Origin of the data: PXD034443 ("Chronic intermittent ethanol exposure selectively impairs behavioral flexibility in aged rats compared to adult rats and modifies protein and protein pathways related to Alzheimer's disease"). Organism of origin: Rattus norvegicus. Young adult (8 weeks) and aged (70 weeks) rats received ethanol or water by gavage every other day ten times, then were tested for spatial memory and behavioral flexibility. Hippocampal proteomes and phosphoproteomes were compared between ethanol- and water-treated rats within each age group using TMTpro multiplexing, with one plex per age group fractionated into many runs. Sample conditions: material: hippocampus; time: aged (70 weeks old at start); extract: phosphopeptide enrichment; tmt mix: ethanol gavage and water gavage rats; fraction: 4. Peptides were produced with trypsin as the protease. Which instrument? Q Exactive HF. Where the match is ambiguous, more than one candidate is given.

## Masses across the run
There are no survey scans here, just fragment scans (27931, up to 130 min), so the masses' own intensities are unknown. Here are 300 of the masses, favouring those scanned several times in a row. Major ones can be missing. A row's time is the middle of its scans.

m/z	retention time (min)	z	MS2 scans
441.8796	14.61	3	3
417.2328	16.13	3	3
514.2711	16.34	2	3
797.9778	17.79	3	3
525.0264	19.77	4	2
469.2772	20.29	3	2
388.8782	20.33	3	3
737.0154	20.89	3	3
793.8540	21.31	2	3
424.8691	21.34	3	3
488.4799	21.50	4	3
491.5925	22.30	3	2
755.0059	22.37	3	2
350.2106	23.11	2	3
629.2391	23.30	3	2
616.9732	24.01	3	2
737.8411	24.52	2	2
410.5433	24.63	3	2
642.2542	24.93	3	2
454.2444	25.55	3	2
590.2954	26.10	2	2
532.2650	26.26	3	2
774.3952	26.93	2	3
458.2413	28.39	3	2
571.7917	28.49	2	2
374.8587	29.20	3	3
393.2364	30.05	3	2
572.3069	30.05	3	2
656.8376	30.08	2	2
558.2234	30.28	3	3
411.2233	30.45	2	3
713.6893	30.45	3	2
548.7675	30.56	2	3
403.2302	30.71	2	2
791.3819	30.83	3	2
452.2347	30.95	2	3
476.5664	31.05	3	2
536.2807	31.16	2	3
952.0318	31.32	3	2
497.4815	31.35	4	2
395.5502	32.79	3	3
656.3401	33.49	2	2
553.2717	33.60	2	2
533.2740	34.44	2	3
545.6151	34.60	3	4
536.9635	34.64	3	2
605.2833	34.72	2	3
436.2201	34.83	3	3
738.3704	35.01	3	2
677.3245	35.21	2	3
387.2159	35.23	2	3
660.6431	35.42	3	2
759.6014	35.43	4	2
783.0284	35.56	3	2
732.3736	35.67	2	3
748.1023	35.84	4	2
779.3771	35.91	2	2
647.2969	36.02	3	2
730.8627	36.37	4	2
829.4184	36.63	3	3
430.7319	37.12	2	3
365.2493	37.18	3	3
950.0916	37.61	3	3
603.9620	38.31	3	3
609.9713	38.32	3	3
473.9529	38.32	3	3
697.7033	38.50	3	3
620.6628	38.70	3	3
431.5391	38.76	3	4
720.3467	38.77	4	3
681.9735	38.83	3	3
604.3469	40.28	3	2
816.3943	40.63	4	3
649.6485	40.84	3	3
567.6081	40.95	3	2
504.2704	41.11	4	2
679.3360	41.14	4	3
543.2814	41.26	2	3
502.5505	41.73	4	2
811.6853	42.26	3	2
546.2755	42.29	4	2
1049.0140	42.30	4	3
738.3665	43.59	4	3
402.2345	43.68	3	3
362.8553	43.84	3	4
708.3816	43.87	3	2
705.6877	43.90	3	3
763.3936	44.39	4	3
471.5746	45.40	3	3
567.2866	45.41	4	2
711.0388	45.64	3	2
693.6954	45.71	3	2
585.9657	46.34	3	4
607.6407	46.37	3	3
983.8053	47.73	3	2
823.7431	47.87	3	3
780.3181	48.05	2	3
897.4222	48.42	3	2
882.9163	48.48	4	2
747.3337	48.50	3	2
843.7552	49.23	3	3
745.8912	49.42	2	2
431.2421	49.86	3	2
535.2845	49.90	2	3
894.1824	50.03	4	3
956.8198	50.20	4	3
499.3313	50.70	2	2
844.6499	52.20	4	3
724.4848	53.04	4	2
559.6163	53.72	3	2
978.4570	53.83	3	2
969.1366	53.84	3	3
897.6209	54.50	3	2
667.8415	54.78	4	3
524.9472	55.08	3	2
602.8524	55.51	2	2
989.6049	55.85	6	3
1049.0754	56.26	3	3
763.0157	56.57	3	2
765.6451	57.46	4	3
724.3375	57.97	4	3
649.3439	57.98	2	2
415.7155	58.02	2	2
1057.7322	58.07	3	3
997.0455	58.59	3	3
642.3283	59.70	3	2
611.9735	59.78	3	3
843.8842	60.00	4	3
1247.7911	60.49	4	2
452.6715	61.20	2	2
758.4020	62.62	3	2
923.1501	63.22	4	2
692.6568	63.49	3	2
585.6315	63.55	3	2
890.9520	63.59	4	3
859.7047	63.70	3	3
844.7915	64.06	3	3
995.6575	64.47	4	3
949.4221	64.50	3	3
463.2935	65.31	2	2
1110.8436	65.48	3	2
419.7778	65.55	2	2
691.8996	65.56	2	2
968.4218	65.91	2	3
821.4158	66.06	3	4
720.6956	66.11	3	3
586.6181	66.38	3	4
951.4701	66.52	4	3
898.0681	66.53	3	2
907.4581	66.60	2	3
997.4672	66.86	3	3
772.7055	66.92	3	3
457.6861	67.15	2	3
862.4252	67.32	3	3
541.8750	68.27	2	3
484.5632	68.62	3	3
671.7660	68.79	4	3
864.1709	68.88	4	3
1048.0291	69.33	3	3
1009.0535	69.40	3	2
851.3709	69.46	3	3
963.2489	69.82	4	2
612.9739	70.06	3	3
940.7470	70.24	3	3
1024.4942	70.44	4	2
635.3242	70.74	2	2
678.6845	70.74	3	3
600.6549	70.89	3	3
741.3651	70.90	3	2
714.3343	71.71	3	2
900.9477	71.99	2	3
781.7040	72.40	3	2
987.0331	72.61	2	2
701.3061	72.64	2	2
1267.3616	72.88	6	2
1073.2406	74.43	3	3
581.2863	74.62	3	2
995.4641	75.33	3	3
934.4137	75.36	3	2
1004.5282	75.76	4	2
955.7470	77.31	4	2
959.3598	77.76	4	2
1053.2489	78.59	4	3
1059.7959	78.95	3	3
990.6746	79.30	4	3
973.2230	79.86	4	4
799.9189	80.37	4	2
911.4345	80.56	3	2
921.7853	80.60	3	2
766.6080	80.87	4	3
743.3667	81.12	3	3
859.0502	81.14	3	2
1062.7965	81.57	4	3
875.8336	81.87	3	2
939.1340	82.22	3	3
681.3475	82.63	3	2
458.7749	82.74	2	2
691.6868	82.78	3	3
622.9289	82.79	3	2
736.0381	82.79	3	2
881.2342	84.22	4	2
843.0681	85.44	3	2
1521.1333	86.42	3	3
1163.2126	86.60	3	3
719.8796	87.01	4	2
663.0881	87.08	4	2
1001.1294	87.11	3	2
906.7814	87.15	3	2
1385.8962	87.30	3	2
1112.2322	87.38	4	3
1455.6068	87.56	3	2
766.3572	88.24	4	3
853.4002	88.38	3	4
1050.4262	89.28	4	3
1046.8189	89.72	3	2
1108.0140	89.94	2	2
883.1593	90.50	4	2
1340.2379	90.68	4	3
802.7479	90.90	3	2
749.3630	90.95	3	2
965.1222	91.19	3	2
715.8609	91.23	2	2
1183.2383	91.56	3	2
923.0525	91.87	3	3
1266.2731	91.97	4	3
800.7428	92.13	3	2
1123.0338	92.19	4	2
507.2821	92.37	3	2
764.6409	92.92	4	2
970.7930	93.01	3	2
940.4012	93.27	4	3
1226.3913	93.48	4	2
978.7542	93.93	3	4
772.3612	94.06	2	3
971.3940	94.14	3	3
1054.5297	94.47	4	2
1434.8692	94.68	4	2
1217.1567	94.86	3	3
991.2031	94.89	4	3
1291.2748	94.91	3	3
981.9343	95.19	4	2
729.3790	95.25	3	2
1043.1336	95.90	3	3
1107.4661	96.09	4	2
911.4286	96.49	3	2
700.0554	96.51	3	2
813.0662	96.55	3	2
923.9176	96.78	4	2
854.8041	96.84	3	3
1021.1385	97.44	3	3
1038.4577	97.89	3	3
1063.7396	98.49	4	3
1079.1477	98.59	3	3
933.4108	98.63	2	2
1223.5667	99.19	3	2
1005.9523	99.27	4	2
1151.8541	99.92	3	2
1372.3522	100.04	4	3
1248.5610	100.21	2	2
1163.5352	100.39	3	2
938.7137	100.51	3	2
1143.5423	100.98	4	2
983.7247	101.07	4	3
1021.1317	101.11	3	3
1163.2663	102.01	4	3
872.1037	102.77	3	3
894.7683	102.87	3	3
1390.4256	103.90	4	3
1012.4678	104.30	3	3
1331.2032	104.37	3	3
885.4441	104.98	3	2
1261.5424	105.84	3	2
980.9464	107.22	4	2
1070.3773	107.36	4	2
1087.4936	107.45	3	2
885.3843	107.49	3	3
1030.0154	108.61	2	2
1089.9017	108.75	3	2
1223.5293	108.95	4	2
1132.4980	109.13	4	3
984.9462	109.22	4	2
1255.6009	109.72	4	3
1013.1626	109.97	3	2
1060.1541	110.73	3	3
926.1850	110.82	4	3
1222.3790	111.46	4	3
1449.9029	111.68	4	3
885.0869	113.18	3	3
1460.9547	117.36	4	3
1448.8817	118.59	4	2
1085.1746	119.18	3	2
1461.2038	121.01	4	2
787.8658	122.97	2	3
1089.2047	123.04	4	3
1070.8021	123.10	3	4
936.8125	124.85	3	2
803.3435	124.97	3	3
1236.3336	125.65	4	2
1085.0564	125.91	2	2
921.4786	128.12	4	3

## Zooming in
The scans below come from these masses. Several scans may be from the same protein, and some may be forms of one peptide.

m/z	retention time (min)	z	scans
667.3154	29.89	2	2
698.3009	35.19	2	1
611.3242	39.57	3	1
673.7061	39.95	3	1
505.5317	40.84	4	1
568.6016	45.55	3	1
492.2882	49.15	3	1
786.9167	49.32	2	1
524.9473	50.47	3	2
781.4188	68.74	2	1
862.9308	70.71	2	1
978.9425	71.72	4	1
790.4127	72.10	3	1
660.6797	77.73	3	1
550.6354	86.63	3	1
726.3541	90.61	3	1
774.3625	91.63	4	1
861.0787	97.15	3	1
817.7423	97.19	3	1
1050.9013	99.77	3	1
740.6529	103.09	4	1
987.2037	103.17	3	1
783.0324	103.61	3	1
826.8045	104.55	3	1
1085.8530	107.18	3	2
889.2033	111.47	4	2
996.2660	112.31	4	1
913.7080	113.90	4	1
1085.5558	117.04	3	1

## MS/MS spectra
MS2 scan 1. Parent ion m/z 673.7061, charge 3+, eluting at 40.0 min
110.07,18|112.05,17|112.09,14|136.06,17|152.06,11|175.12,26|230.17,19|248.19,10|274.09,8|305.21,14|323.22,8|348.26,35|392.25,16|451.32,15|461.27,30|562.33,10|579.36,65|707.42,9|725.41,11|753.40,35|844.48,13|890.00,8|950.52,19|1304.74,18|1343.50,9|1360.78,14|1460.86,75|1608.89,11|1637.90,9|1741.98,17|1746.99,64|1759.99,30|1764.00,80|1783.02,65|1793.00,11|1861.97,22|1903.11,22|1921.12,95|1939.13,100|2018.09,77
Fragment ions: 175.12 [y1 +R], 579.36 [y5], 707.42 [y6 +Q], 844.48 [y7 +H], 1460.86 [y10 +PSK[TMTpro]], 392.25 [b1 +[TMTpro]-S], 562.33 [y5-NH3], 461.27 [b2-H3PO4], 110.07 [imm(H)], 112.09 [imm(R-NH3)], 305.21 [tag ion]
Peptide call: [TMTpro]-SS[Phospho]PSK[TMTpro]HQPPPIR
P(correct): 0.98
Protein: Dihydropyrimidinase-related protein 1 (Crmp1, Q62950)

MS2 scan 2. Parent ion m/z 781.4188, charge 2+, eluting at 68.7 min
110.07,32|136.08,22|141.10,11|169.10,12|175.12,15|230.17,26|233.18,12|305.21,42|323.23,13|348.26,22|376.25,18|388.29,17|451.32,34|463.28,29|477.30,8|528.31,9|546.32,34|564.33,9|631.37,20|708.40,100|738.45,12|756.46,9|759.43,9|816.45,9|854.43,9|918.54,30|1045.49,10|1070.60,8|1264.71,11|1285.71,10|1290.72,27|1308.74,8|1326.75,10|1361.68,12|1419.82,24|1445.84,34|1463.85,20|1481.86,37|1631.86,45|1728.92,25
Fragment ions: 451.32 [y1 +K[TMTpro]], 708.40 [y3 +PC[Carbamidomethyl]], 918.54 [y5 +PL], 376.25 [b1 +[TMTpro]-A], 477.30 [b2 +T], 854.43 [b5 +S[Phospho]PL], 546.32 [b3-H3PO4], 756.46 [b5-H3PO4], 348.26 [a1], 305.21 [tag ion]
Peptide call: [TMTpro]-ATS[Phospho]PLPC[Carbamidomethyl]K[TMTpro]
P(correct): 0.99
Protein: Inositol-3-phosphate synthase 1 (Isyna1, Q6AYK3)

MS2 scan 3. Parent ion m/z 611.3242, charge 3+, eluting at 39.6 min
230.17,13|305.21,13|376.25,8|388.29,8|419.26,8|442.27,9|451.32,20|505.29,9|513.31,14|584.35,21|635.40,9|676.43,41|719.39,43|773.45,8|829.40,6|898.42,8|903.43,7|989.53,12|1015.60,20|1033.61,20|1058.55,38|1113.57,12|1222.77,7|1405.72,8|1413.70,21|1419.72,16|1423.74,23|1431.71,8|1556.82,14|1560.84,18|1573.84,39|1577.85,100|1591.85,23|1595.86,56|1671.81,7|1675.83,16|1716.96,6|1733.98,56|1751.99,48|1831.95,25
Fragment ions: 451.32 [y1 +K[TMTpro]], 676.43 [y3 +PQ], 1113.57 [y6 +NRS[Phospho]], 376.25 [b1 +[TMTpro]-A], 505.29 [b2 +E], 719.39 [b4 +VD], 989.53 [b6 +NR], 1015.60 [y6-H3PO4], 1058.55 [b7-H3PO4], 1831.95 [p], 305.21 [tag ion]
Peptide call: [TMTpro]-AEVDNRS[Phospho]PQK[TMTpro]
P(correct): 0.99
Protein: Similar to chromosome 13 open reading frame 7 (Predicted) (Obi1, A6HUB2)

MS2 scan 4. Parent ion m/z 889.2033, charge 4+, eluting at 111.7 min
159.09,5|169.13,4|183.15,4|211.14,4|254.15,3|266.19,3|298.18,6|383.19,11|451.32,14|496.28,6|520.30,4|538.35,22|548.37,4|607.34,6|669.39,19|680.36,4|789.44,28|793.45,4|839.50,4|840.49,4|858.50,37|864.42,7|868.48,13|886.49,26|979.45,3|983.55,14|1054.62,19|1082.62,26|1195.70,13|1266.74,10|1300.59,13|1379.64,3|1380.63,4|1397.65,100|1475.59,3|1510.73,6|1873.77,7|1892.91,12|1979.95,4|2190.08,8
Fragment ions: 864.42 [y7], 979.45 [y8 +D], 1300.59 [y11 +PSH], 1397.65 [y12 +P], 1510.73 [y13 +I], 1892.91 [y17], 1979.95 [y18 +S], 2190.08 [y20 +PL], 520.30 [b3 +[TMTpro]-ASG], 607.34 [b4 +S], 1379.64 [y12-H2O], 1380.63 [y12-NH3], 789.44 [b6-H3PO4], 886.49 [b7-H3PO4], 983.55 [b8-H3PO4], 1082.62 [b9-H3PO4], 1195.70 [b10-H3PO4], 1266.74 [b11-H3PO4], 183.15 [int PL-CO], 211.14 [int PL], 254.15 [int PGV], 298.18 [int PLS], 383.19 [int PGVE], 496.28 [int PGVEI]
Peptide call: [TMTpro]-ASGSLS[Phospho]PPVLAPLSPGVEIPPSHDLSLESC[Carbamidomethyl]R
P(correct): 0.99
Protein: SH2B adapter protein 1 (Sh2b1, Q62985)

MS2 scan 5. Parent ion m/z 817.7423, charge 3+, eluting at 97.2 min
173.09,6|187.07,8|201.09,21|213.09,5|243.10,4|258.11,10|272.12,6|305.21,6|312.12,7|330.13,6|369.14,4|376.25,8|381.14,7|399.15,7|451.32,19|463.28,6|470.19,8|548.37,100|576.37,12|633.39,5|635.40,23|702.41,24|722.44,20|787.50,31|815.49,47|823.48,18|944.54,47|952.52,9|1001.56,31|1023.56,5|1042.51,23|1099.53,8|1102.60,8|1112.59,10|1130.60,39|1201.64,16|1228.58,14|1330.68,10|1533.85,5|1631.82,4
Fragment ions: 451.32 [y1 +K[TMTpro]], 548.37 [y2 +P], 635.40 [y3 +S], 722.44 [y4 +S], 823.48 [y5 +T], 952.52 [y6 +E], 1023.56 [y7 +A], 376.25 [b1 +[TMTpro]-A], 463.28 [b2 +S], 576.37 [b3 +L], 633.39 [b4 +G], 1042.51 [b7 +S[Phospho]LE], 1099.53 [b8 +G], 1228.58 [b9 +E], 702.41 [b5-H3PO4], 815.49 [b6-H3PO4], 944.54 [b7-H3PO4], 1001.56 [b8-H3PO4], 1130.60 [b9-H3PO4], 1201.64 [b10-H3PO4], 1330.68 [b11-H3PO4], 1631.82 [b14-H3PO4], 173.09 [int EA-CO], 187.07 [int EG], 201.09 [int EA], 258.11 [int GEA], 272.12 [int AEA], 312.12 [int EAE-H2O], 330.13 [int EAE], 305.21 [tag ion]
Peptide call: [TMTpro]-ASLGS[Phospho]LEGEAEAETSSPK[TMTpro]
P(correct): 0.99
Protein: AHNAK nucleoprotein (Ahnak, A0ABK0LFP9)

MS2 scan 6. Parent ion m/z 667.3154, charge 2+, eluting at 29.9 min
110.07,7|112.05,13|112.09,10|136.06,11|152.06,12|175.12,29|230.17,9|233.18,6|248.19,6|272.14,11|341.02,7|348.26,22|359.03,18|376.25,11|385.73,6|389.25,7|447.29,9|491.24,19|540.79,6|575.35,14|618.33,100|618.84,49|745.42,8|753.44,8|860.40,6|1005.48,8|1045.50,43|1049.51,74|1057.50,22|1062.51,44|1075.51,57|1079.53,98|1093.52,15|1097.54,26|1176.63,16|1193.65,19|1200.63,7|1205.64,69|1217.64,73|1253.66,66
Fragment ions: 175.12 [y1 +R], 491.24 [y4 +AMN], 376.25 [b1 +[TMTpro]-A], 447.29 [b2 +A], 575.35 [b3 +Q], 272.14 [y2-NH3], 860.40 [y8-H3PO4], 745.42 [b5-H3PO4], 348.26 [a1], 618.33 [p-H3PO4++], 112.09 [imm(R-NH3)]
Peptide call: [TMTpro]-AAQS[Phospho]TAMNR
P(correct): 0.55
Other contenders: [TMTpro]-AAQST[Phospho]AMNR - 0.40
The peaks do not settle the modification site.
Protein: Vesicle-fusing ATPase (Nsf, Q9QUL6)

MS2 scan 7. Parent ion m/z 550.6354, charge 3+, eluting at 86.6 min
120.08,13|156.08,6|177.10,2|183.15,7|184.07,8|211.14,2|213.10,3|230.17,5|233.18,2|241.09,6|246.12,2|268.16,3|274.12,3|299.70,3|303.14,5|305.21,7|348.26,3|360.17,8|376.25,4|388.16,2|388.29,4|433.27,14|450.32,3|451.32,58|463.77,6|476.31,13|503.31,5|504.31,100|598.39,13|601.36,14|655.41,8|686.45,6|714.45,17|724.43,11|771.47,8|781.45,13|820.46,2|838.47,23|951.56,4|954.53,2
Fragment ions: 451.32 [y1 +K[TMTpro]], 598.39 [y2 +F], 299.70 [y2++], 655.41 [y3 +G], 376.25 [b1 +[TMTpro]-A], 433.27 [b2 +G], 504.31 [b3 +A], 601.36 [b4 +P], 714.45 [b5 +L], 771.47 [b6 +G], 724.43 [y4-H3PO4], 781.45 [y5-H3PO4], 838.47 [y6-H3PO4], 951.56 [y7-H3PO4], 954.53 [b9-H3PO4], 348.26 [a1], 476.31 [a3], 686.45 [a5], 183.15 [int PL-CO], 211.14 [int PL], 268.16 [int PLG], 120.08 [imm(F)], 305.21 [tag ion]
Peptide call: [TMTpro]-AGAPLGGS[Phospho]GFK[TMTpro]
P(correct): 0.99
Protein: Proline-rich transmembrane protein 4 (Prrt4, D4A9R4)

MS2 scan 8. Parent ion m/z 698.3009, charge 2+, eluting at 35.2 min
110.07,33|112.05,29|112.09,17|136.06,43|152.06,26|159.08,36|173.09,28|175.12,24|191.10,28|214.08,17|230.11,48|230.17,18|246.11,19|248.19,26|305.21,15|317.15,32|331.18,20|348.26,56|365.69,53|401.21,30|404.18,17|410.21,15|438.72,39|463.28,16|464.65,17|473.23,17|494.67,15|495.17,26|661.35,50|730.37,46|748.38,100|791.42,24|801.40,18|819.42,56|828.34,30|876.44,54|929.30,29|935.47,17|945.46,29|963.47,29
Fragment ions: 191.10 [y2 +TA], 463.28 [b2 +[TMTpro]-SA], 173.09 [y2-H2O], 230.11 [y3-H2O], 317.15 [y4-H2O], 404.18 [y5-H2O], 661.35 [b4-H3PO4], 748.38 [b5-H3PO4], 828.34 [b5-H2O], 819.42 [b6-H3PO4], 876.44 [b7-H3PO4], 963.47 [b8-H3PO4], 246.11 [int SGT], 305.21 [tag ion]
Peptide call: [TMTpro]-SAS[Phospho]ESAGSSGTA
P(correct): 0.95
Protein: Receptor expression-enhancing protein (Reep1, A0A8I6GDV4)

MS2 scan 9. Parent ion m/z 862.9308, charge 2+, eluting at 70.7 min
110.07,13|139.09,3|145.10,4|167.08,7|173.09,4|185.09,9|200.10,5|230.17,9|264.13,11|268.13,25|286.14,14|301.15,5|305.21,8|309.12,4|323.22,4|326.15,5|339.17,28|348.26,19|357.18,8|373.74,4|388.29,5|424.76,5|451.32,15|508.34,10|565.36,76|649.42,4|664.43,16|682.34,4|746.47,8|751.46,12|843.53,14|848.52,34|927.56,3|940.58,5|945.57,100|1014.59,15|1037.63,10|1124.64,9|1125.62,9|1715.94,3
Fragment ions: 451.32 [y1 +K[TMTpro]], 508.34 [y2 +G], 565.36 [y3 +G], 664.43 [y4 +V], 751.46 [y5 +S], 848.52 [y6 +P], 945.57 [y7 +P], 185.09 [b2 +[Acetyl]-AA], 286.14 [b3 +T], 357.18 [b4 +A], 927.56 [y7-H2O], 1014.59 [y8-H3PO4], 167.08 [b2-H2O], 268.13 [b3-H2O], 339.17 [b4-H2O], 145.10 [int AT-CO], 173.09 [int AT], 200.10 [int AQ], 301.15 [int TAQ], 305.21 [tag ion]
Peptide call: [Acetyl]-AATAQQS[Phospho]PPSVGGK[TMTpro]
P(correct): 0.99
Protein: THUMP domain containing 1 (AABR07005588.1, A0ABK0LET2)

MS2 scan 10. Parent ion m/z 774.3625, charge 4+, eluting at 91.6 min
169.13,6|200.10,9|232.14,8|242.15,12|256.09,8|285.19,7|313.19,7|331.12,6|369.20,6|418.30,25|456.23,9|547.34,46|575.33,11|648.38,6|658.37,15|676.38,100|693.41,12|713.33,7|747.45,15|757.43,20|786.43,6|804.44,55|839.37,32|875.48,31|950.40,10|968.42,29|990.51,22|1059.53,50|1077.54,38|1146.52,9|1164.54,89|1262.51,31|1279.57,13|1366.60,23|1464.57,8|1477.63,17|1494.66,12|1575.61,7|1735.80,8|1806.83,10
Fragment ions: 232.14 [y2 +GR], 369.20 [y3 +H], 456.23 [y4 +S], 713.33 [y6 +QE], 1262.51 [y11], 1464.57 [y13 +SD], 418.30 [b1 +[TMTpro]-L], 547.34 [b2 +E], 676.38 [b3 +E], 804.44 [b4 +Q], 875.48 [b5 +A], 990.51 [b6 +D], 1077.54 [b7 +S], 839.37 [y8-H3PO4], 968.42 [y9-H3PO4], 1164.54 [y11-H3PO4], 1279.57 [y12-H3PO4], 1366.60 [y13-H3PO4], 1494.66 [y14-H3PO4], 1575.61 [y14-NH3], 1735.80 [y17-H3PO4], 1806.83 [y18-H3PO4], 658.37 [b3-H2O], 786.43 [b4-H2O], 1059.53 [b7-H2O], 648.38 [a3], 200.10 [int QA], 242.15 [int IQ], 313.19 [int AIQ], 331.12 [int QSD]
Peptide call: [TMTpro]-LEEQADSIAGAIQSDPVEGS[Phospho]QESHGR
P(correct): 0.98
Protein: Receptor-type tyrosine-protein phosphatase N2 (Ptprn2, Q63475)

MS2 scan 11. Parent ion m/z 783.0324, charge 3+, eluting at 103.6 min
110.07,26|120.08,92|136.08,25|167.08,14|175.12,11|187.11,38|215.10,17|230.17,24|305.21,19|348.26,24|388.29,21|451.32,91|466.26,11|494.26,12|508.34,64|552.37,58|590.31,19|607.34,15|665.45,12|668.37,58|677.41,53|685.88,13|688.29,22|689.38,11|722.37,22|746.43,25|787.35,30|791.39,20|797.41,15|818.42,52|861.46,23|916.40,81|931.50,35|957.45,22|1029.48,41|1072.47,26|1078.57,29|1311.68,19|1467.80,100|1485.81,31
Fragment ions: 451.32 [y1 +K[TMTpro]], 508.34 [y2 +G], 668.37 [y3 +C[Carbamidomethyl]], 797.41 [y4 +E], 957.45 [y5 +C[Carbamidomethyl]], 1072.47 [y6 +D], 688.29 [b3 +[TMTpro]-SS[Phospho]E], 787.35 [b4 +V], 916.40 [b5 +E], 1029.48 [b6 +I], 590.31 [b3-H3PO4], 689.38 [b4-H3PO4], 818.42 [b5-H3PO4], 931.50 [b6-H3PO4], 1078.57 [b7-H3PO4], 187.11 [int VD-CO], 215.10 [int VD], 120.08 [imm(F)], 305.21 [tag ion]
Peptide call: [TMTpro]-SS[Phospho]EVEIFVDC[Carbamidomethyl]EC[Carbamidomethyl]GK[TMTpro]
P(correct): 0.75
Other contenders: [TMTpro]-S[Phospho]SEVEIFVDC[Carbamidomethyl]EC[Carbamidomethyl]GK[TMTpro] - 0.25
The peaks do not settle the modification site.
Protein: Tryptophan 5-hydroxylase 2 (Tph2, Q8CGU9)

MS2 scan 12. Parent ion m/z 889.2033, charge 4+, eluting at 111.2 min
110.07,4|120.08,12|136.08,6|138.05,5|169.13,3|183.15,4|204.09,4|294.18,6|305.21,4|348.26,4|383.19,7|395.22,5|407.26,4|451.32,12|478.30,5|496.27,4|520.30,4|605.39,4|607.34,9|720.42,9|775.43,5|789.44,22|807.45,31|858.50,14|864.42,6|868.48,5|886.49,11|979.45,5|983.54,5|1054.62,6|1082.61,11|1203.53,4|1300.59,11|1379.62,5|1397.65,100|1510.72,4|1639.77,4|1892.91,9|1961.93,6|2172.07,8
The same precursor as scan 4 and at about the same time. A modification may sit on another residue here, which would move the fragments between the two sites. The peaks in common include that scan's b3, b4, y7, y8, y11, y12, y13 and y17.
Fragment ions: 864.42 [y7], 979.45 [y8 +D], 1203.53 [y10 +SH], 1300.59 [y11 +P], 1397.65 [y12 +P], 1510.72 [y13 +I], 1639.77 [y14 +E], 1892.91 [y17 +PGV], 520.30 [b3 +[TMTpro]-ASG], 607.34 [b4 +S], 720.42 [b5 +L], 807.45 [b6 +S], 1379.62 [y12-H2O], 1961.93 [y18-H3PO4], 2172.07 [y20-H3PO4], 789.44 [b6-H2O], 886.49 [b7-H2O], 983.54 [b8-H2O], 1082.61 [b9-H2O], 348.26 [a1], 294.18 [int PPV], 383.19 [int PGVE], 407.26 [int PPVL], 478.30 [int PPVLA], 496.27 [int PGVEI], 110.07 [imm(H)], 305.21 [tag ion]
Peptide call: [TMTpro]-ASGSLSPPVLAPLS[Phospho]PGVEIPPSHDLSLESC[Carbamidomethyl]R
P(correct): 0.55
Other contenders: [TMTpro]-ASGSLS[Phospho]PPVLAPLSPGVEIPPSHDLSLESC[Carbamidomethyl]R - 0.35
The peaks do not settle the modification site.
Protein: SH2B adapter protein 1 (Sh2b1, Q62985)

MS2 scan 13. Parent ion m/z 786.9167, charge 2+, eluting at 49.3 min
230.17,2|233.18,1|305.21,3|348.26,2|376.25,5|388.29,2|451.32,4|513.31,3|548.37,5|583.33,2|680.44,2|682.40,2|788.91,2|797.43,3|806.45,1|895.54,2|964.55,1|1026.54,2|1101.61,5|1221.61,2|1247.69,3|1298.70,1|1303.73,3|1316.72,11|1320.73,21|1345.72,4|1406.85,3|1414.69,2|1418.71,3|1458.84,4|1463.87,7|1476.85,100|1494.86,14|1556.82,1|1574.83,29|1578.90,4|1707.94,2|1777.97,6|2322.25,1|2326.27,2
Fragment ions: 451.32 [y1 +K[TMTpro]], 376.25 [b1 +[TMTpro]-A], 513.31 [b2 +H], 348.26 [a1], 305.21 [tag ion]
Peptide call: [TMTpro]-AHS[Phospho]VDVEK[TMTpro]
P(correct): 0.90
Protein: Similar to 1700054N08Rik protein (Predicted) (Ccsap, A6KIZ1)

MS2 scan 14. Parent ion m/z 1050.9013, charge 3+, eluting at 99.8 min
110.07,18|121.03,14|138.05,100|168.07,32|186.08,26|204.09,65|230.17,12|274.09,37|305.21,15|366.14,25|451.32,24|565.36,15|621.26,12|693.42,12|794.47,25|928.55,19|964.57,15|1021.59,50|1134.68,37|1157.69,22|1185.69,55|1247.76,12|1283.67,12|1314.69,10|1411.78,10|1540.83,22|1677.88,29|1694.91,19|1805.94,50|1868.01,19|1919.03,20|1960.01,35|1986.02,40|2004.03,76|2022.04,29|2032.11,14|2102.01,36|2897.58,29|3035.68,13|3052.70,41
Fragment ions: 451.32 [y1 +K[TMTpro]], 565.36 [y2 +N], 693.42 [y3 +Q], 794.47 [y4 +T], 964.57 [y6 +GL], 1021.59 [y7 +G], 1134.68 [y8 +L], 1247.76 [y9 +I], 1868.01 [y14], 1283.67 [b9], 928.55 [b6-H3PO4], 1185.69 [b9-H3PO4], 1411.78 [b11-H3PO4], 1540.83 [b12-H3PO4], 1677.88 [b13-H3PO4], 1805.94 [b14-H3PO4], 1919.03 [b15-H3PO4], 2032.11 [b16-H3PO4], 621.26 [int PEEHQ], 110.07 [imm(H)], 305.21 [tag ion]
Peptide call: [TMTpro]-RGLS[Phospho]LDSAVPEEHQILGGLTQNK[TMTpro]
P(correct): 0.80
Other contenders: [TMTpro]-RGLSLDS[Phospho]AVPEEHQILGGLTQNK[TMTpro] - 0.15
The peaks do not settle the modification site.
Protein: Tryptophan 5-hydroxylase 2 (Tph2, Q8CGU9)

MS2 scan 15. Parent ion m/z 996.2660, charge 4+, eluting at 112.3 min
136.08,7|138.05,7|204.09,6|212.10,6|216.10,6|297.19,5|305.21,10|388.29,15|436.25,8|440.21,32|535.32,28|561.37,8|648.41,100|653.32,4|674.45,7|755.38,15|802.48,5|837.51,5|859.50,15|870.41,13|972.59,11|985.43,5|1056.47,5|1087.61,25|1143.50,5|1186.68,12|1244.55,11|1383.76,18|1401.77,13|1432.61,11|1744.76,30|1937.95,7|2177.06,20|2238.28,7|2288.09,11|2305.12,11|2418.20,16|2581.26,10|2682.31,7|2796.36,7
Fragment ions: 755.38 [y6], 870.41 [y7 +D], 985.43 [y8 +D], 1056.47 [y9 +A], 1143.50 [y10 +S], 1244.55 [y11 +T], 1432.61 [y13 +GM], 1744.76 [y16 +PSQ], 2177.06 [y17 +K[TMTpro]], 2305.12 [y18 +Q], 2418.20 [y19 +L], 2581.26 [y20 +Y], 2682.31 [y21 +T], 2796.36 [y22 +N], 436.25 [b1 +[TMTpro]-M], 535.32 [b2 +V], 648.41 [b3 +I], 802.48 [b5 +PG], 859.50 [b6 +G], 972.59 [b7 +I], 1087.61 [b8 +D], 1186.68 [b9 +V], 1401.77 [b11 +NT], 2238.28 [b15], 2288.09 [y18-NH3], 1383.76 [b11-H2O], 212.10 [int PGG], 216.10 [int NT], 440.21 [int PGGID], 561.37 [int QK[TMTpro]], 674.45 [int LQK[TMTpro]], 837.51 [int YLQK[TMTpro]], 136.08 [imm(Y)], 305.21 [tag ion]
Peptide call: [TMTpro]-MVIPGGIDVNTYLQK[TMTpro]PSQGMTSADDFFQGTR
P(correct): 0.99
Protein: Dihydropyrimidinase-related protein 1 (Crmp1, Q62950)

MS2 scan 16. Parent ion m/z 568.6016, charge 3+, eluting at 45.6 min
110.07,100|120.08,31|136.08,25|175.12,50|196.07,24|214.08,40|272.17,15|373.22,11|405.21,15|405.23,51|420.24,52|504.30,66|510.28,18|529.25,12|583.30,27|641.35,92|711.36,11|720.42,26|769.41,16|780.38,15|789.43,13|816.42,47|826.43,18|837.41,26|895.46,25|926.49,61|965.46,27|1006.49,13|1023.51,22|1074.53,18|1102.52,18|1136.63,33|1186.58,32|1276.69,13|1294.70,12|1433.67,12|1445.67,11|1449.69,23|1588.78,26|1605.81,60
Fragment ions: 175.12 [y1 +R], 405.23 [y3 +MV], 504.30 [y4 +V], 641.35 [y5 +H], 769.41 [y6 +Q], 826.43 [y7 +G], 420.24 [b1 +[TMTpro]-D], 583.30 [b2 +Y], 711.36 [b3 +Q], 405.21 [y7-NH3++], 895.46 [y8-H3PO4], 1023.51 [y9-H3PO4], 1186.58 [y10-H3PO4], 780.38 [b4-H3PO4], 837.41 [b5-H3PO4], 965.46 [b6-H3PO4], 1102.52 [b7-H3PO4], 110.07 [imm(H)], 136.08 [imm(Y)]
Peptide call: [TMTpro]-DYQS[Phospho]GQHVMVR
P(correct): 0.99
Protein: Vesicle-fusing ATPase (Nsf, Q9QUL6)

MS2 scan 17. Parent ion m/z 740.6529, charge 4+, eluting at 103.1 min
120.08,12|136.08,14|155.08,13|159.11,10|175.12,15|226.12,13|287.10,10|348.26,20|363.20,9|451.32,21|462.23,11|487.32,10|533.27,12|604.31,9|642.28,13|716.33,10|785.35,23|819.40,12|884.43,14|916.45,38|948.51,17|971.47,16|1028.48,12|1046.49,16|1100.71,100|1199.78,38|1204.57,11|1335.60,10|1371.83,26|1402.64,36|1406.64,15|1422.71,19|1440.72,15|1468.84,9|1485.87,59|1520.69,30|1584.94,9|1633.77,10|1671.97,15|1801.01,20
Fragment ions: 175.12 [y1 +R], 1100.71 [y7], 1199.78 [y8 +V], 1371.83 [y10 +GD], 1485.87 [y11 +N], 1584.94 [y12 +V], 1671.97 [y13 +S], 1801.01 [y14 +E], 716.33 [b3 +[TMTpro]-S[Phospho]LM], 1046.49 [b7], 1468.84 [y11-NH3], 487.32 [b2-H3PO4], 785.35 [b4-H2O], 884.43 [b5-H2O], 971.47 [b6-H2O], 948.51 [b7-H3PO4], 1028.48 [b7-H2O], 287.10 [int NGD]
Peptide call: [TMTpro]-S[Phospho]LMSVSGIESVNGDVPVTPVK[TMTpro]R
P(correct): 0.99
Protein: RELT-like 1 (Rell1, A0A8I6AI49)

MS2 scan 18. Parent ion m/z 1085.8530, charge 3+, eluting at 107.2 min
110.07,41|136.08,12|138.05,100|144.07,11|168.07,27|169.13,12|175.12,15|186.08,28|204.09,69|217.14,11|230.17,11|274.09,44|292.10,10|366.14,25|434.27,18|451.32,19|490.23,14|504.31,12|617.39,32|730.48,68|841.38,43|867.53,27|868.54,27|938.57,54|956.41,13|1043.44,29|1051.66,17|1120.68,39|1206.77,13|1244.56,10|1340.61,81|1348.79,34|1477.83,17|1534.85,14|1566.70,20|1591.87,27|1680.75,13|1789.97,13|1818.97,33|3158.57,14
Fragment ions: 175.12 [y1 +R], 841.38 [y9], 956.41 [y10 +D], 1043.44 [y11 +S], 1340.61 [y14 +PSL], 1566.70 [y16 +PE], 1680.75 [y18 +GG], 504.31 [b2 +[TMTpro]-AQ], 617.39 [b3 +L], 730.48 [b4 +L], 867.53 [b5 +H], 434.27 [b5++], 938.57 [b6 +A], 1051.66 [b7 +L], 1120.68 [b8-H3PO4], 1348.79 [b10-H3PO4], 1477.83 [b11-H3PO4], 1534.85 [b12-H3PO4], 1591.87 [b13-H3PO4], 110.07 [imm(H)], 868.54 [b5 isotope]
Peptide call: [TMTpro]-AQLLHALS[Phospho]LDEGGPEPSLSDSSSGGSFGR
P(correct): 0.99
Protein: Nedd4 binding protein 3 (N4bp3, Q3LUD3)

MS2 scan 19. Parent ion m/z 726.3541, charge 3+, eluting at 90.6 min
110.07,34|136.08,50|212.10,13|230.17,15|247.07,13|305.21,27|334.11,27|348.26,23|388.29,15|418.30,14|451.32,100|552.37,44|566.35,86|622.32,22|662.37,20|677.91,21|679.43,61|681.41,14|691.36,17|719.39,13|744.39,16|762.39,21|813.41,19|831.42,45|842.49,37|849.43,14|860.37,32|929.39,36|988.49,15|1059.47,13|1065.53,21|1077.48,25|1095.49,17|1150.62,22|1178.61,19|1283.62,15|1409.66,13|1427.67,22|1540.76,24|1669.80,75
Fragment ions: 451.32 [y1 +K[TMTpro]], 566.35 [y2 +D], 679.43 [y3 +L], 842.49 [y4 +Y], 860.37 [b5], 691.36 [b4-H3PO4], 762.39 [b5-H3PO4], 849.43 [b6-H3PO4], 929.39 [b6-H2O], 1095.49 [b8-H3PO4], 247.07 [int MD], 334.11 [int SMD], 136.08 [imm(Y)], 305.21 [tag ion]
Peptide call: [TMTpro]-TSS[Phospho]EASMDAAYLDK[TMTpro]
P(correct): 0.45
Other contenders: [TMTpro]-TS[Phospho]SEASMDAAYLDK[TMTpro] - 0.35; [TMTpro]-T[Phospho]SSEASMDAAYLDK[TMTpro] - 0.10
The peaks do not settle the modification site.
Protein: Similar to chromosome 13 open reading frame 7 (Predicted) (Obi1, A6HUB2)

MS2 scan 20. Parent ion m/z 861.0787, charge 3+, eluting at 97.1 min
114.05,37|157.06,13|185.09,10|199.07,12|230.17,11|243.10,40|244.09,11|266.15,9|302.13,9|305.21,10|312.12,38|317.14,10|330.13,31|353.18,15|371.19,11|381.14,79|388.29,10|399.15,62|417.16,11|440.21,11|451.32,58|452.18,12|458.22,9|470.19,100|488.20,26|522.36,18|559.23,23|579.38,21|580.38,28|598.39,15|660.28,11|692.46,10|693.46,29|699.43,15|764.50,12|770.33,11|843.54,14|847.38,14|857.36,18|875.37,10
Fragment ions: 451.32 [y1 +K[TMTpro]], 598.39 [y2 +F], 699.43 [y3 +T], 559.23 [b2 +[TMTpro]-SS[Phospho]], 580.38 [y2-H2O], 305.21 [tag ion]
Peptide call: [TMTpro]-SS[Phospho]LTGSETDNEDVYTFK[TMTpro]
P(correct): 0.25
Other contenders: [TMTpro]-SSLT[Phospho]GSETDNEDVYTFK[TMTpro] - 0.25; [TMTpro]-SSLTGS[Phospho]ETDNEDVYTFK[TMTpro] - 0.10; [TMTpro]-S[Phospho]SLTGSETDNEDVYTFK[TMTpro] - 0.10
The peaks do not settle the modification site.
Protein: GRB2-associated-binding protein 2 (Gab2, Q9EQH1), if the peptide is right

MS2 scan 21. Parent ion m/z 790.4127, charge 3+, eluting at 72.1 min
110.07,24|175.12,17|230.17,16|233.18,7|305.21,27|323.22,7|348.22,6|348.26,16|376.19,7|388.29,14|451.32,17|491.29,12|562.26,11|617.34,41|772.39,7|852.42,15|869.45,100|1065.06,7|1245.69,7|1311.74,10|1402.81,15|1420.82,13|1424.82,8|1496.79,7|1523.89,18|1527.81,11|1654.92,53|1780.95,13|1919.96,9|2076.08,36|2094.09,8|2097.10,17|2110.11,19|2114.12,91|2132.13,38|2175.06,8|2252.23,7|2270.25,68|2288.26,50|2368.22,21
Fragment ions: 175.12 [y1 +R], 376.19 [y3 +NS], 562.26 [y5 +GE], 772.39 [y7 +PI], 869.45 [y8 +P], 1654.92 [y12], 491.29 [b1 +[TMTpro]-W], 852.42 [y8-NH3], 1780.95 [y14-H3PO4], 617.34 [b3-H3PO4], 1402.81 [b7-H3PO4], 305.21 [tag ion]
Peptide call: [TMTpro]-WGS[Phospho]PQQK[TMTpro]PPIGENSR
P(correct): 0.99
Protein: GRB2-associated-binding protein 2 (Gab2, Q9EQH1)

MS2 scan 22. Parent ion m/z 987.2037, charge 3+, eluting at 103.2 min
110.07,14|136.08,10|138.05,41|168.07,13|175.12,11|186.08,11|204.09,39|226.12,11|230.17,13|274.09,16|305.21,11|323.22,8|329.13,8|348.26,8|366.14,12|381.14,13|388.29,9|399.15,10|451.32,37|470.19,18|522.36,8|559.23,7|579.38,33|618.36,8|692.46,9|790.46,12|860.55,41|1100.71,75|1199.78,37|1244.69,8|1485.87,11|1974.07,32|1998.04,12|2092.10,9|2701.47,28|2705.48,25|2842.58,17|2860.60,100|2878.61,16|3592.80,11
The same neutral mass as scan 17, at another charge and at about the same time. Shared peaks include that scan's y1, y7, y8 and y11.
Fragment ions: 175.12 [y1 +R], 1100.71 [y7], 1199.78 [y8 +V], 1485.87 [y11 +NGD], 1244.69 [y21++], 618.36 [b3-H3PO4], 305.21 [tag ion]
Peptide call: [TMTpro]-S[Phospho]LMSVSGIESVNGDVPVTPVK[TMTpro]R
P(correct): 0.85
Protein: RELT-like 1 (Rell1, A0A8I6AI49)

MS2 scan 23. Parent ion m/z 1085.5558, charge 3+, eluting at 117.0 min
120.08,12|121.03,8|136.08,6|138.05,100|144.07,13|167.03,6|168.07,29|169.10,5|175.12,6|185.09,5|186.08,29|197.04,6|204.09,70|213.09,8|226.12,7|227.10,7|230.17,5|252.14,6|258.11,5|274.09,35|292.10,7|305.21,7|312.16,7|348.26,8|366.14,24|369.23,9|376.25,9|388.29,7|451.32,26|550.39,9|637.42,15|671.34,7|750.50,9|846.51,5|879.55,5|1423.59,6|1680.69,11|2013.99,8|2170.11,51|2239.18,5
Fragment ions: 451.32 [y1 +K[TMTpro]], 550.39 [y2 +V], 637.42 [y3 +S], 750.50 [y4 +L], 879.55 [y5 +E], 376.25 [b1 +[TMTpro]-A], 1423.59 [b10], 1680.69 [b12 +QE], 348.26 [a1], 120.08 [imm(F)], 305.21 [tag ion]
Peptide call: [TMTpro]-AM[Oxidation]S[Phospho]QDGASQFQEVILQELELSVK[TMTpro]
P(correct): 0.50
Other contenders: [TMTpro]-AM[Oxidation]SQDGAS[Phospho]QFQEVILQELELSVK[TMTpro] - 0.35
The peaks do not settle the modification site.
Protein: UTP--glucose-1-phosphate uridylyltransferase (Ugp2, A0A9K3Y8H8)

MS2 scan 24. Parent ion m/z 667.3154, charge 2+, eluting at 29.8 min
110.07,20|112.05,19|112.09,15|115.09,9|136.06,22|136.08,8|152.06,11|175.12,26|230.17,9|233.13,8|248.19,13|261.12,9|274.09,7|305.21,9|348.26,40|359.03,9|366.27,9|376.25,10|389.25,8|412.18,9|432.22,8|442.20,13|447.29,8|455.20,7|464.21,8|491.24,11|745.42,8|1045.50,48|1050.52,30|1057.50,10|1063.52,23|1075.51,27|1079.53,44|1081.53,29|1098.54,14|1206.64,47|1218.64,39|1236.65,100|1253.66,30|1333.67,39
Fragment ions: 175.12 [y1 +R], 491.24 [y4 +AMN], 376.25 [b1 +[TMTpro]-A], 447.29 [b2 +A], 745.42 [b5-H3PO4], 348.26 [a1], 112.09 [imm(R-NH3)], 305.21 [tag ion]
Peptide call: [TMTpro]-AAQS[Phospho]TAMNR
P(correct): 0.60
Other contenders: [TMTpro]-AAQST[Phospho]AMNR - 0.25
The peaks do not settle the modification site.
Protein: Vesicle-fusing ATPase (Nsf, Q9QUL6)

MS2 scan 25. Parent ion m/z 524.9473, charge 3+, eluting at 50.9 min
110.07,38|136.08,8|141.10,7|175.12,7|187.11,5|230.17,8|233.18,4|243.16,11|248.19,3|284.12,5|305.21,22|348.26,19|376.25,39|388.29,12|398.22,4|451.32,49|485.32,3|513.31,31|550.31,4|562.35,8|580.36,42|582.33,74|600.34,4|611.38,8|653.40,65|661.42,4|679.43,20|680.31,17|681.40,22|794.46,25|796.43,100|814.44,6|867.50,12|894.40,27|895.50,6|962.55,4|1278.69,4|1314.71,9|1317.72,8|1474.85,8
Same neutral mass as scan 13, in a different charge state, but 2 min later. Recurring here: scan 13's b1, b2 and y1.
Fragment ions: 451.32 [y1 +K[TMTpro]], 580.36 [y2 +E], 679.43 [y3 +V], 794.46 [y4 +D], 376.25 [b1 +[TMTpro]-A], 513.31 [b2 +H], 680.31 [b3 +S[Phospho]], 894.40 [b5 +VD], 562.35 [y2-H2O], 661.42 [y3-H2O], 962.55 [y6-H3PO4], 550.31 [y7-H3PO4++], 582.33 [b3-H3PO4], 681.40 [b4-H3PO4], 796.43 [b5-H3PO4], 895.50 [b6-H3PO4], 348.26 [a1], 485.32 [a2], 110.07 [imm(H)], 305.21 [tag ion]
Peptide call: [TMTpro]-AHS[Phospho]VDVEK[TMTpro]
P(correct): 0.99
Protein: Similar to 1700054N08Rik protein (Predicted) (Ccsap, A6KIZ1)

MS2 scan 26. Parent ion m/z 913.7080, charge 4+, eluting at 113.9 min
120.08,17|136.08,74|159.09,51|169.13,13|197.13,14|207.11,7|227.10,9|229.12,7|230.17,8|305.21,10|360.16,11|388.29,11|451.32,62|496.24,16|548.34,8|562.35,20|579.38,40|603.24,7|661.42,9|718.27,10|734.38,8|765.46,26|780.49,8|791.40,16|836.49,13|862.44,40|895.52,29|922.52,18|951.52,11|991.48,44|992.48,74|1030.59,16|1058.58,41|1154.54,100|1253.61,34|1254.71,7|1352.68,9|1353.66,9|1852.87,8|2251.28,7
Fragment ions: 451.32 [y1 +K[TMTpro]], 579.38 [y2 +Q], 765.46 [y3 +W], 836.49 [y4 +A], 951.52 [y5 +D], 780.49 [b4], 895.52 [b5 +D], 1058.58 [b6 +Y], 1254.71 [b8 +PV], 562.35 [y2-NH3], 207.11 [a2], 1030.59 [a6], 169.13 [int PV-CO], 197.13 [int PV], 360.16 [int DPF], 548.34 [int K[TMTpro]D], 603.24 [int PFDQD], 661.42 [int IK[TMTpro]D], 718.27 [int PFDQDD], 120.08 [imm(F)], 136.08 [imm(Y)], 159.09 [imm(W)], 305.21 [tag ion]
Peptide call: SFIK[TMTpro]DYPVVSIEDPFDQDDWDAWQK[TMTpro]
P(correct): 0.90
Protein: Alpha-enolase (Eno1, P04764)

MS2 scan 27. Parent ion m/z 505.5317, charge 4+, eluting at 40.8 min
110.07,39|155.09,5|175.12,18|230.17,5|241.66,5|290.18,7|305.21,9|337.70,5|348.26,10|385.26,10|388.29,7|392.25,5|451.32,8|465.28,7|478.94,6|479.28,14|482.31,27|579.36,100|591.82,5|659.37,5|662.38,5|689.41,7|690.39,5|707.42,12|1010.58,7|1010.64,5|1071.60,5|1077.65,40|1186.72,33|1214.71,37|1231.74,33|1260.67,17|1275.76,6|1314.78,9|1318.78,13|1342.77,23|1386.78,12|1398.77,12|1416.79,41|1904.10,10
The same neutral mass as scan 1, at another charge. A modification may sit on another residue here, which would move the fragments between the two sites. The peaks in common include scan 1's b1, y1, y5 and y6.
Fragment ions: 175.12 [y1 +R], 385.26 [y3 +PI], 482.31 [y4 +P], 241.66 [y4++], 579.36 [y5 +P], 290.18 [y5++], 707.42 [y6 +Q], 392.25 [b1 +[TMTpro]-S], 479.28 [b2 +S], 465.28 [y4-NH3], 690.39 [y6-NH3], 1077.65 [b5-H3PO4], 1214.71 [b6-H3PO4], 1342.77 [b7-H3PO4], 110.07 [imm(H)], 305.21 [tag ion]
Peptide call: [TMTpro]-SSPS[Phospho]K[TMTpro]HQPPPIR
P(correct): 0.90
Other contenders: [TMTpro]-SS[Phospho]PSK[TMTpro]HQPPPIR - 0.05
The peaks do not settle the modification site.
Protein: Dihydropyrimidinase-related protein 1 (Crmp1, Q62950)

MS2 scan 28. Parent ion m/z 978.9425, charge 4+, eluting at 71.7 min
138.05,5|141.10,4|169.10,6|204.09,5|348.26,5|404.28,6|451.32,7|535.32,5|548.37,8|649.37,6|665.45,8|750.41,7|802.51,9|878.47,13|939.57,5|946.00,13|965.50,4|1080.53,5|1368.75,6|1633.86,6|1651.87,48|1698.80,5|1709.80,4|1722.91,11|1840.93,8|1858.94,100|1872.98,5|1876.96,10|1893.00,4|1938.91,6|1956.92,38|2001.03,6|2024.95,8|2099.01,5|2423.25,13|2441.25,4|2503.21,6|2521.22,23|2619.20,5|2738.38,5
Fragment ions: 451.32 [y1 +K[TMTpro]], 665.45 [y3 +TL], 802.51 [y4 +H], 939.57 [y5 +H], 1368.75 [y9], 1651.87 [y12 +PAD], 1722.91 [y13 +A], 946.00 [y15++ +PA], 404.28 [b1 +[TMTpro]-V], 535.32 [b2 +M], 649.37 [b3 +N], 750.41 [b4 +T], 878.47 [b5 +Q], 965.50 [b6 +S], 1080.53 [b7 +D], 1633.86 [y12-H2O], 1872.98 [y15-H2O]
Peptide call: [TMTpro]-VMNTQSDDS[Phospho]GDDDEEPAAPADNSDLHHTLK[TMTpro]
P(correct): 0.99
Protein: Oxysterol-binding protein (Osbp2, D3ZHG4)

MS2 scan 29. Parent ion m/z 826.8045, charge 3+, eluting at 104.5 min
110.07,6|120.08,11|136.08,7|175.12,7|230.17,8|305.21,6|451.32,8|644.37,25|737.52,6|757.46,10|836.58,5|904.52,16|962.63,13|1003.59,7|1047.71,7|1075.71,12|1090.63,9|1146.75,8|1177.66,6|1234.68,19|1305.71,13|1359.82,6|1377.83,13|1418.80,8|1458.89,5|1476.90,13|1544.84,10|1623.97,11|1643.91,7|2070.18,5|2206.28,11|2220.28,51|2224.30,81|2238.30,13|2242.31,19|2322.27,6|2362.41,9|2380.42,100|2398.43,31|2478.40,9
Fragment ions: 175.12 [y1 +R], 644.37 [y6], 757.46 [y7 +L], 904.52 [y8 +F], 1003.59 [y9 +V], 1090.63 [y10 +S], 1177.66 [y11 +S], 1234.68 [y12 +G], 1305.71 [y13 +A], 1418.80 [y14 +L], 737.52 [b1 +[TMTpro]-K[TMTpro]], 836.58 [b2 +V], 1544.84 [y16-H3PO4], 1643.91 [y17-H3PO4], 962.63 [b4-H3PO4], 1075.71 [b5-H3PO4], 1146.75 [b6-H3PO4], 1377.83 [b9-H3PO4], 1476.90 [b10-H3PO4], 1623.97 [b11-H3PO4], 2478.40 [p], 120.08 [imm(F)], 305.21 [tag ion]
Peptide call: [TMTpro]-K[TMTpro]VGS[Phospho]LAGSSVFLPVSVSR
P(correct): 0.99
Protein: Metal transporter (Cnnm1, A0A8I6G7K3)

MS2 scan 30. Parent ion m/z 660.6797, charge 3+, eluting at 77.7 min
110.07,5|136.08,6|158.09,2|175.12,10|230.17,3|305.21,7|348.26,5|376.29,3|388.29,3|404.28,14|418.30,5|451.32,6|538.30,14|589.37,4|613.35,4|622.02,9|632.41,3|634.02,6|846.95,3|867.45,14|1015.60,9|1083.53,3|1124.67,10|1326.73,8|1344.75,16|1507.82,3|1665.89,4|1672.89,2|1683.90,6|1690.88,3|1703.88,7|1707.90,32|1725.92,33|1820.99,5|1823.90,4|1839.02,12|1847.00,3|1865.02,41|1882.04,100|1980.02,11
Fragment ions: 175.12 [y1 +R], 538.30 [y4 +YLS], 867.45 [y7 +LTD], 1083.53 [y9 +TD], 158.09 [y1-NH3], 1015.60 [b6-H3PO4], 1344.75 [b9-H3PO4], 1507.82 [b10-H3PO4], 1980.02 [p], 136.08 [imm(Y)], 305.21 [tag ion]
Peptide call: [TMTpro]-RLS[Phospho]RTDLTDYLSR
P(correct): 0.80
Other contenders: [TMTpro]-RLSRT[Phospho]DLTDYLSR - 0.05
The peaks do not settle the modification site.
Protein: Cytochrome b-c1 complex subunit 1, mitochondrial (Uqcrc1, Q68FY0)

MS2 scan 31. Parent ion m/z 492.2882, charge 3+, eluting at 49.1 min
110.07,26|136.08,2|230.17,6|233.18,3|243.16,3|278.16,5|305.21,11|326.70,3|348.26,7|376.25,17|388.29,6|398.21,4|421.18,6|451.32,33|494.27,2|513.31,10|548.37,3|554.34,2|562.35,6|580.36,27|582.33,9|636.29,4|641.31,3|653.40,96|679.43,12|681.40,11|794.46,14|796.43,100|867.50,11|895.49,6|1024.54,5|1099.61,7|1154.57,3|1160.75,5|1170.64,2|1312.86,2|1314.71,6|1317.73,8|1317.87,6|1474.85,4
Relative to scan 13, this peptide measures about 97.98 Da lighter. Recurring here: that scan's b1, b2 and y1.
Fragment ions: 451.32 [y1 +K[TMTpro]], 580.36 [y2 +E], 679.43 [y3 +V], 794.46 [y4 +D], 1099.61 [y7 +HS[Dehydrated]V], 376.25 [b1 +[TMTpro]-A], 513.31 [b2 +H], 582.33 [b3 +S[Dehydrated]], 681.40 [b4 +V], 796.43 [b5 +D], 895.49 [b6 +V], 1024.54 [b7 +E], 562.35 [y2-H2O], 348.26 [a1], 554.34 [a3], 653.40 [a4], 867.50 [a6], 1474.85 [p], 421.18 [int HS[Dehydrated]VD], 110.07 [imm(H)], 305.21 [tag ion]
Peptide call: [TMTpro]-AHS[Dehydrated]VDVEK[TMTpro]
P(correct): 0.90
Protein: Similar to 1700054N08Rik protein (Predicted) (Ccsap, A6KIZ1)

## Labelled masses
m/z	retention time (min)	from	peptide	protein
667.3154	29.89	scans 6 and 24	[TMTpro]-AAQS[Phospho]TAMNR (site uncertain)	Nsf
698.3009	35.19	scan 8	[TMTpro]-SAS[Phospho]ESAGSSGTA	Reep1
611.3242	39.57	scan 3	[TMTpro]-AEVDNRS[Phospho]PQK[TMTpro]	Obi1
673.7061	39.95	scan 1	[TMTpro]-SS[Phospho]PSK[TMTpro]HQPPPIR	Crmp1
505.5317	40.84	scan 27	[TMTpro]-SSPS[Phospho]K[TMTpro]HQPPPIR (site uncertain)	Crmp1
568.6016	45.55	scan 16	[TMTpro]-DYQS[Phospho]GQHVMVR	Nsf
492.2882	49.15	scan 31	[TMTpro]-AHS[Dehydrated]VDVEK[TMTpro]	Ccsap
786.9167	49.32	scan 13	[TMTpro]-AHS[Phospho]VDVEK[TMTpro]	Ccsap
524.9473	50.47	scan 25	[TMTpro]-AHS[Phospho]VDVEK[TMTpro]	Ccsap
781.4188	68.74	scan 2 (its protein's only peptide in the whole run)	[TMTpro]-ATS[Phospho]PLPC[Carbamidomethyl]K[TMTpro]	Isyna1 (rests on one peptide)
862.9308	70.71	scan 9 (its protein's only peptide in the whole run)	[Acetyl]-AATAQQS[Phospho]PPSVGGK[TMTpro]	THUMP domain containing 1 (A0ABK0LET2) (rests on one peptide)
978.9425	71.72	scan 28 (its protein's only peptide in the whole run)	[TMTpro]-VMNTQSDDS[Phospho]GDDDEEPAAPADNSDLHHTLK[TMTpro]	Osbp2 (rests on one peptide)
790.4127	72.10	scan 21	[TMTpro]-WGS[Phospho]PQQK[TMTpro]PPIGENSR	Gab2
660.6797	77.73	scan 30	[TMTpro]-RLS[Phospho]RTDLTDYLSR (site uncertain)	Uqcrc1
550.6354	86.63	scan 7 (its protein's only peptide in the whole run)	[TMTpro]-AGAPLGGS[Phospho]GFK[TMTpro]	Prrt4 (rests on one peptide)
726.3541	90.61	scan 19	[TMTpro]-TSS[Phospho]EASMDAAYLDK[TMTpro] (site uncertain)	Obi1
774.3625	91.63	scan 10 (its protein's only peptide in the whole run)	[TMTpro]-LEEQADSIAGAIQSDPVEGS[Phospho]QESHGR	Ptprn2 (rests on one peptide)
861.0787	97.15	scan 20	[TMTpro]-SS[Phospho]LTGSETDNEDVYTFK[TMTpro] (only a guess)	Gab2, if the peptide is right
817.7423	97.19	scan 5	[TMTpro]-ASLGS[Phospho]LEGEAEAETSSPK[TMTpro]	Ahnak
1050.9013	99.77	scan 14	[TMTpro]-RGLS[Phospho]LDSAVPEEHQILGGLTQNK[TMTpro] (site uncertain)	Tph2
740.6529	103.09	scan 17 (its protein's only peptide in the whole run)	[TMTpro]-S[Phospho]LMSVSGIESVNGDVPVTPVK[TMTpro]R	Rell1 (rests on one peptide)
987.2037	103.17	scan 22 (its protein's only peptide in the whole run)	[TMTpro]-S[Phospho]LMSVSGIESVNGDVPVTPVK[TMTpro]R	Rell1 (rests on one peptide)
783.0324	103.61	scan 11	[TMTpro]-SS[Phospho]EVEIFVDC[Carbamidomethyl]EC[Carbamidomethyl]GK[TMTpro] (site uncertain)	Tph2
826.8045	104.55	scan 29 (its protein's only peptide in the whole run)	[TMTpro]-K[TMTpro]VGS[Phospho]LAGSSVFLPVSVSR	Cnnm1 (rests on one peptide)
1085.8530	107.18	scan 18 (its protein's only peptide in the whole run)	[TMTpro]-AQLLHALS[Phospho]LDEGGPEPSLSDSSSGGSFGR	N4bp3 (rests on one peptide)
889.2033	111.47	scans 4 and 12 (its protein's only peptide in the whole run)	[TMTpro]-ASGSLS[Phospho]PPVLAPLSPGVEIPPSHDLSLESC[Carbamidomethyl]R	Sh2b1 (rests on one peptide)
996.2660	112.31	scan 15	[TMTpro]-MVIPGGIDVNTYLQK[TMTpro]PSQGMTSADDFFQGTR	Crmp1
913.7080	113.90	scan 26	SFIK[TMTpro]DYPVVSIEDPFDQDDWDAWQK[TMTpro]	Eno1
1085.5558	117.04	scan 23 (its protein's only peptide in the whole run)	[TMTpro]-AM[Oxidation]S[Phospho]QDGASQFQEVILQELELSVK[TMTpro] (site uncertain)	Ugp2 (rests on one peptide)

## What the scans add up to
- Scans 1, 15 and 27: 2 peptides of Dihydropyrimidinase-related protein 1 (Crmp1, Q62950). These scans cover residues 64-94 and 521-532 of its 572 residues.
- Scans 3 and 19: 2 peptides of Similar to chromosome 13 open reading frame 7 (Predicted) (Obi1, A6HUB2). These scans cover residues 204-213 and 521-534 of its 724 residues.
- Scans 6, 16 and 24: 2 peptides of Vesicle-fusing ATPase (Nsf, Q9QUL6). These scans cover residues 28-38 and 447-455 of its 744 residues.
- Scans 11 and 14: 2 peptides of Tryptophan 5-hydroxylase 2 (Tph2, Q8CGU9). These scans cover residues 16-38 and 98-111 of its 485 residues.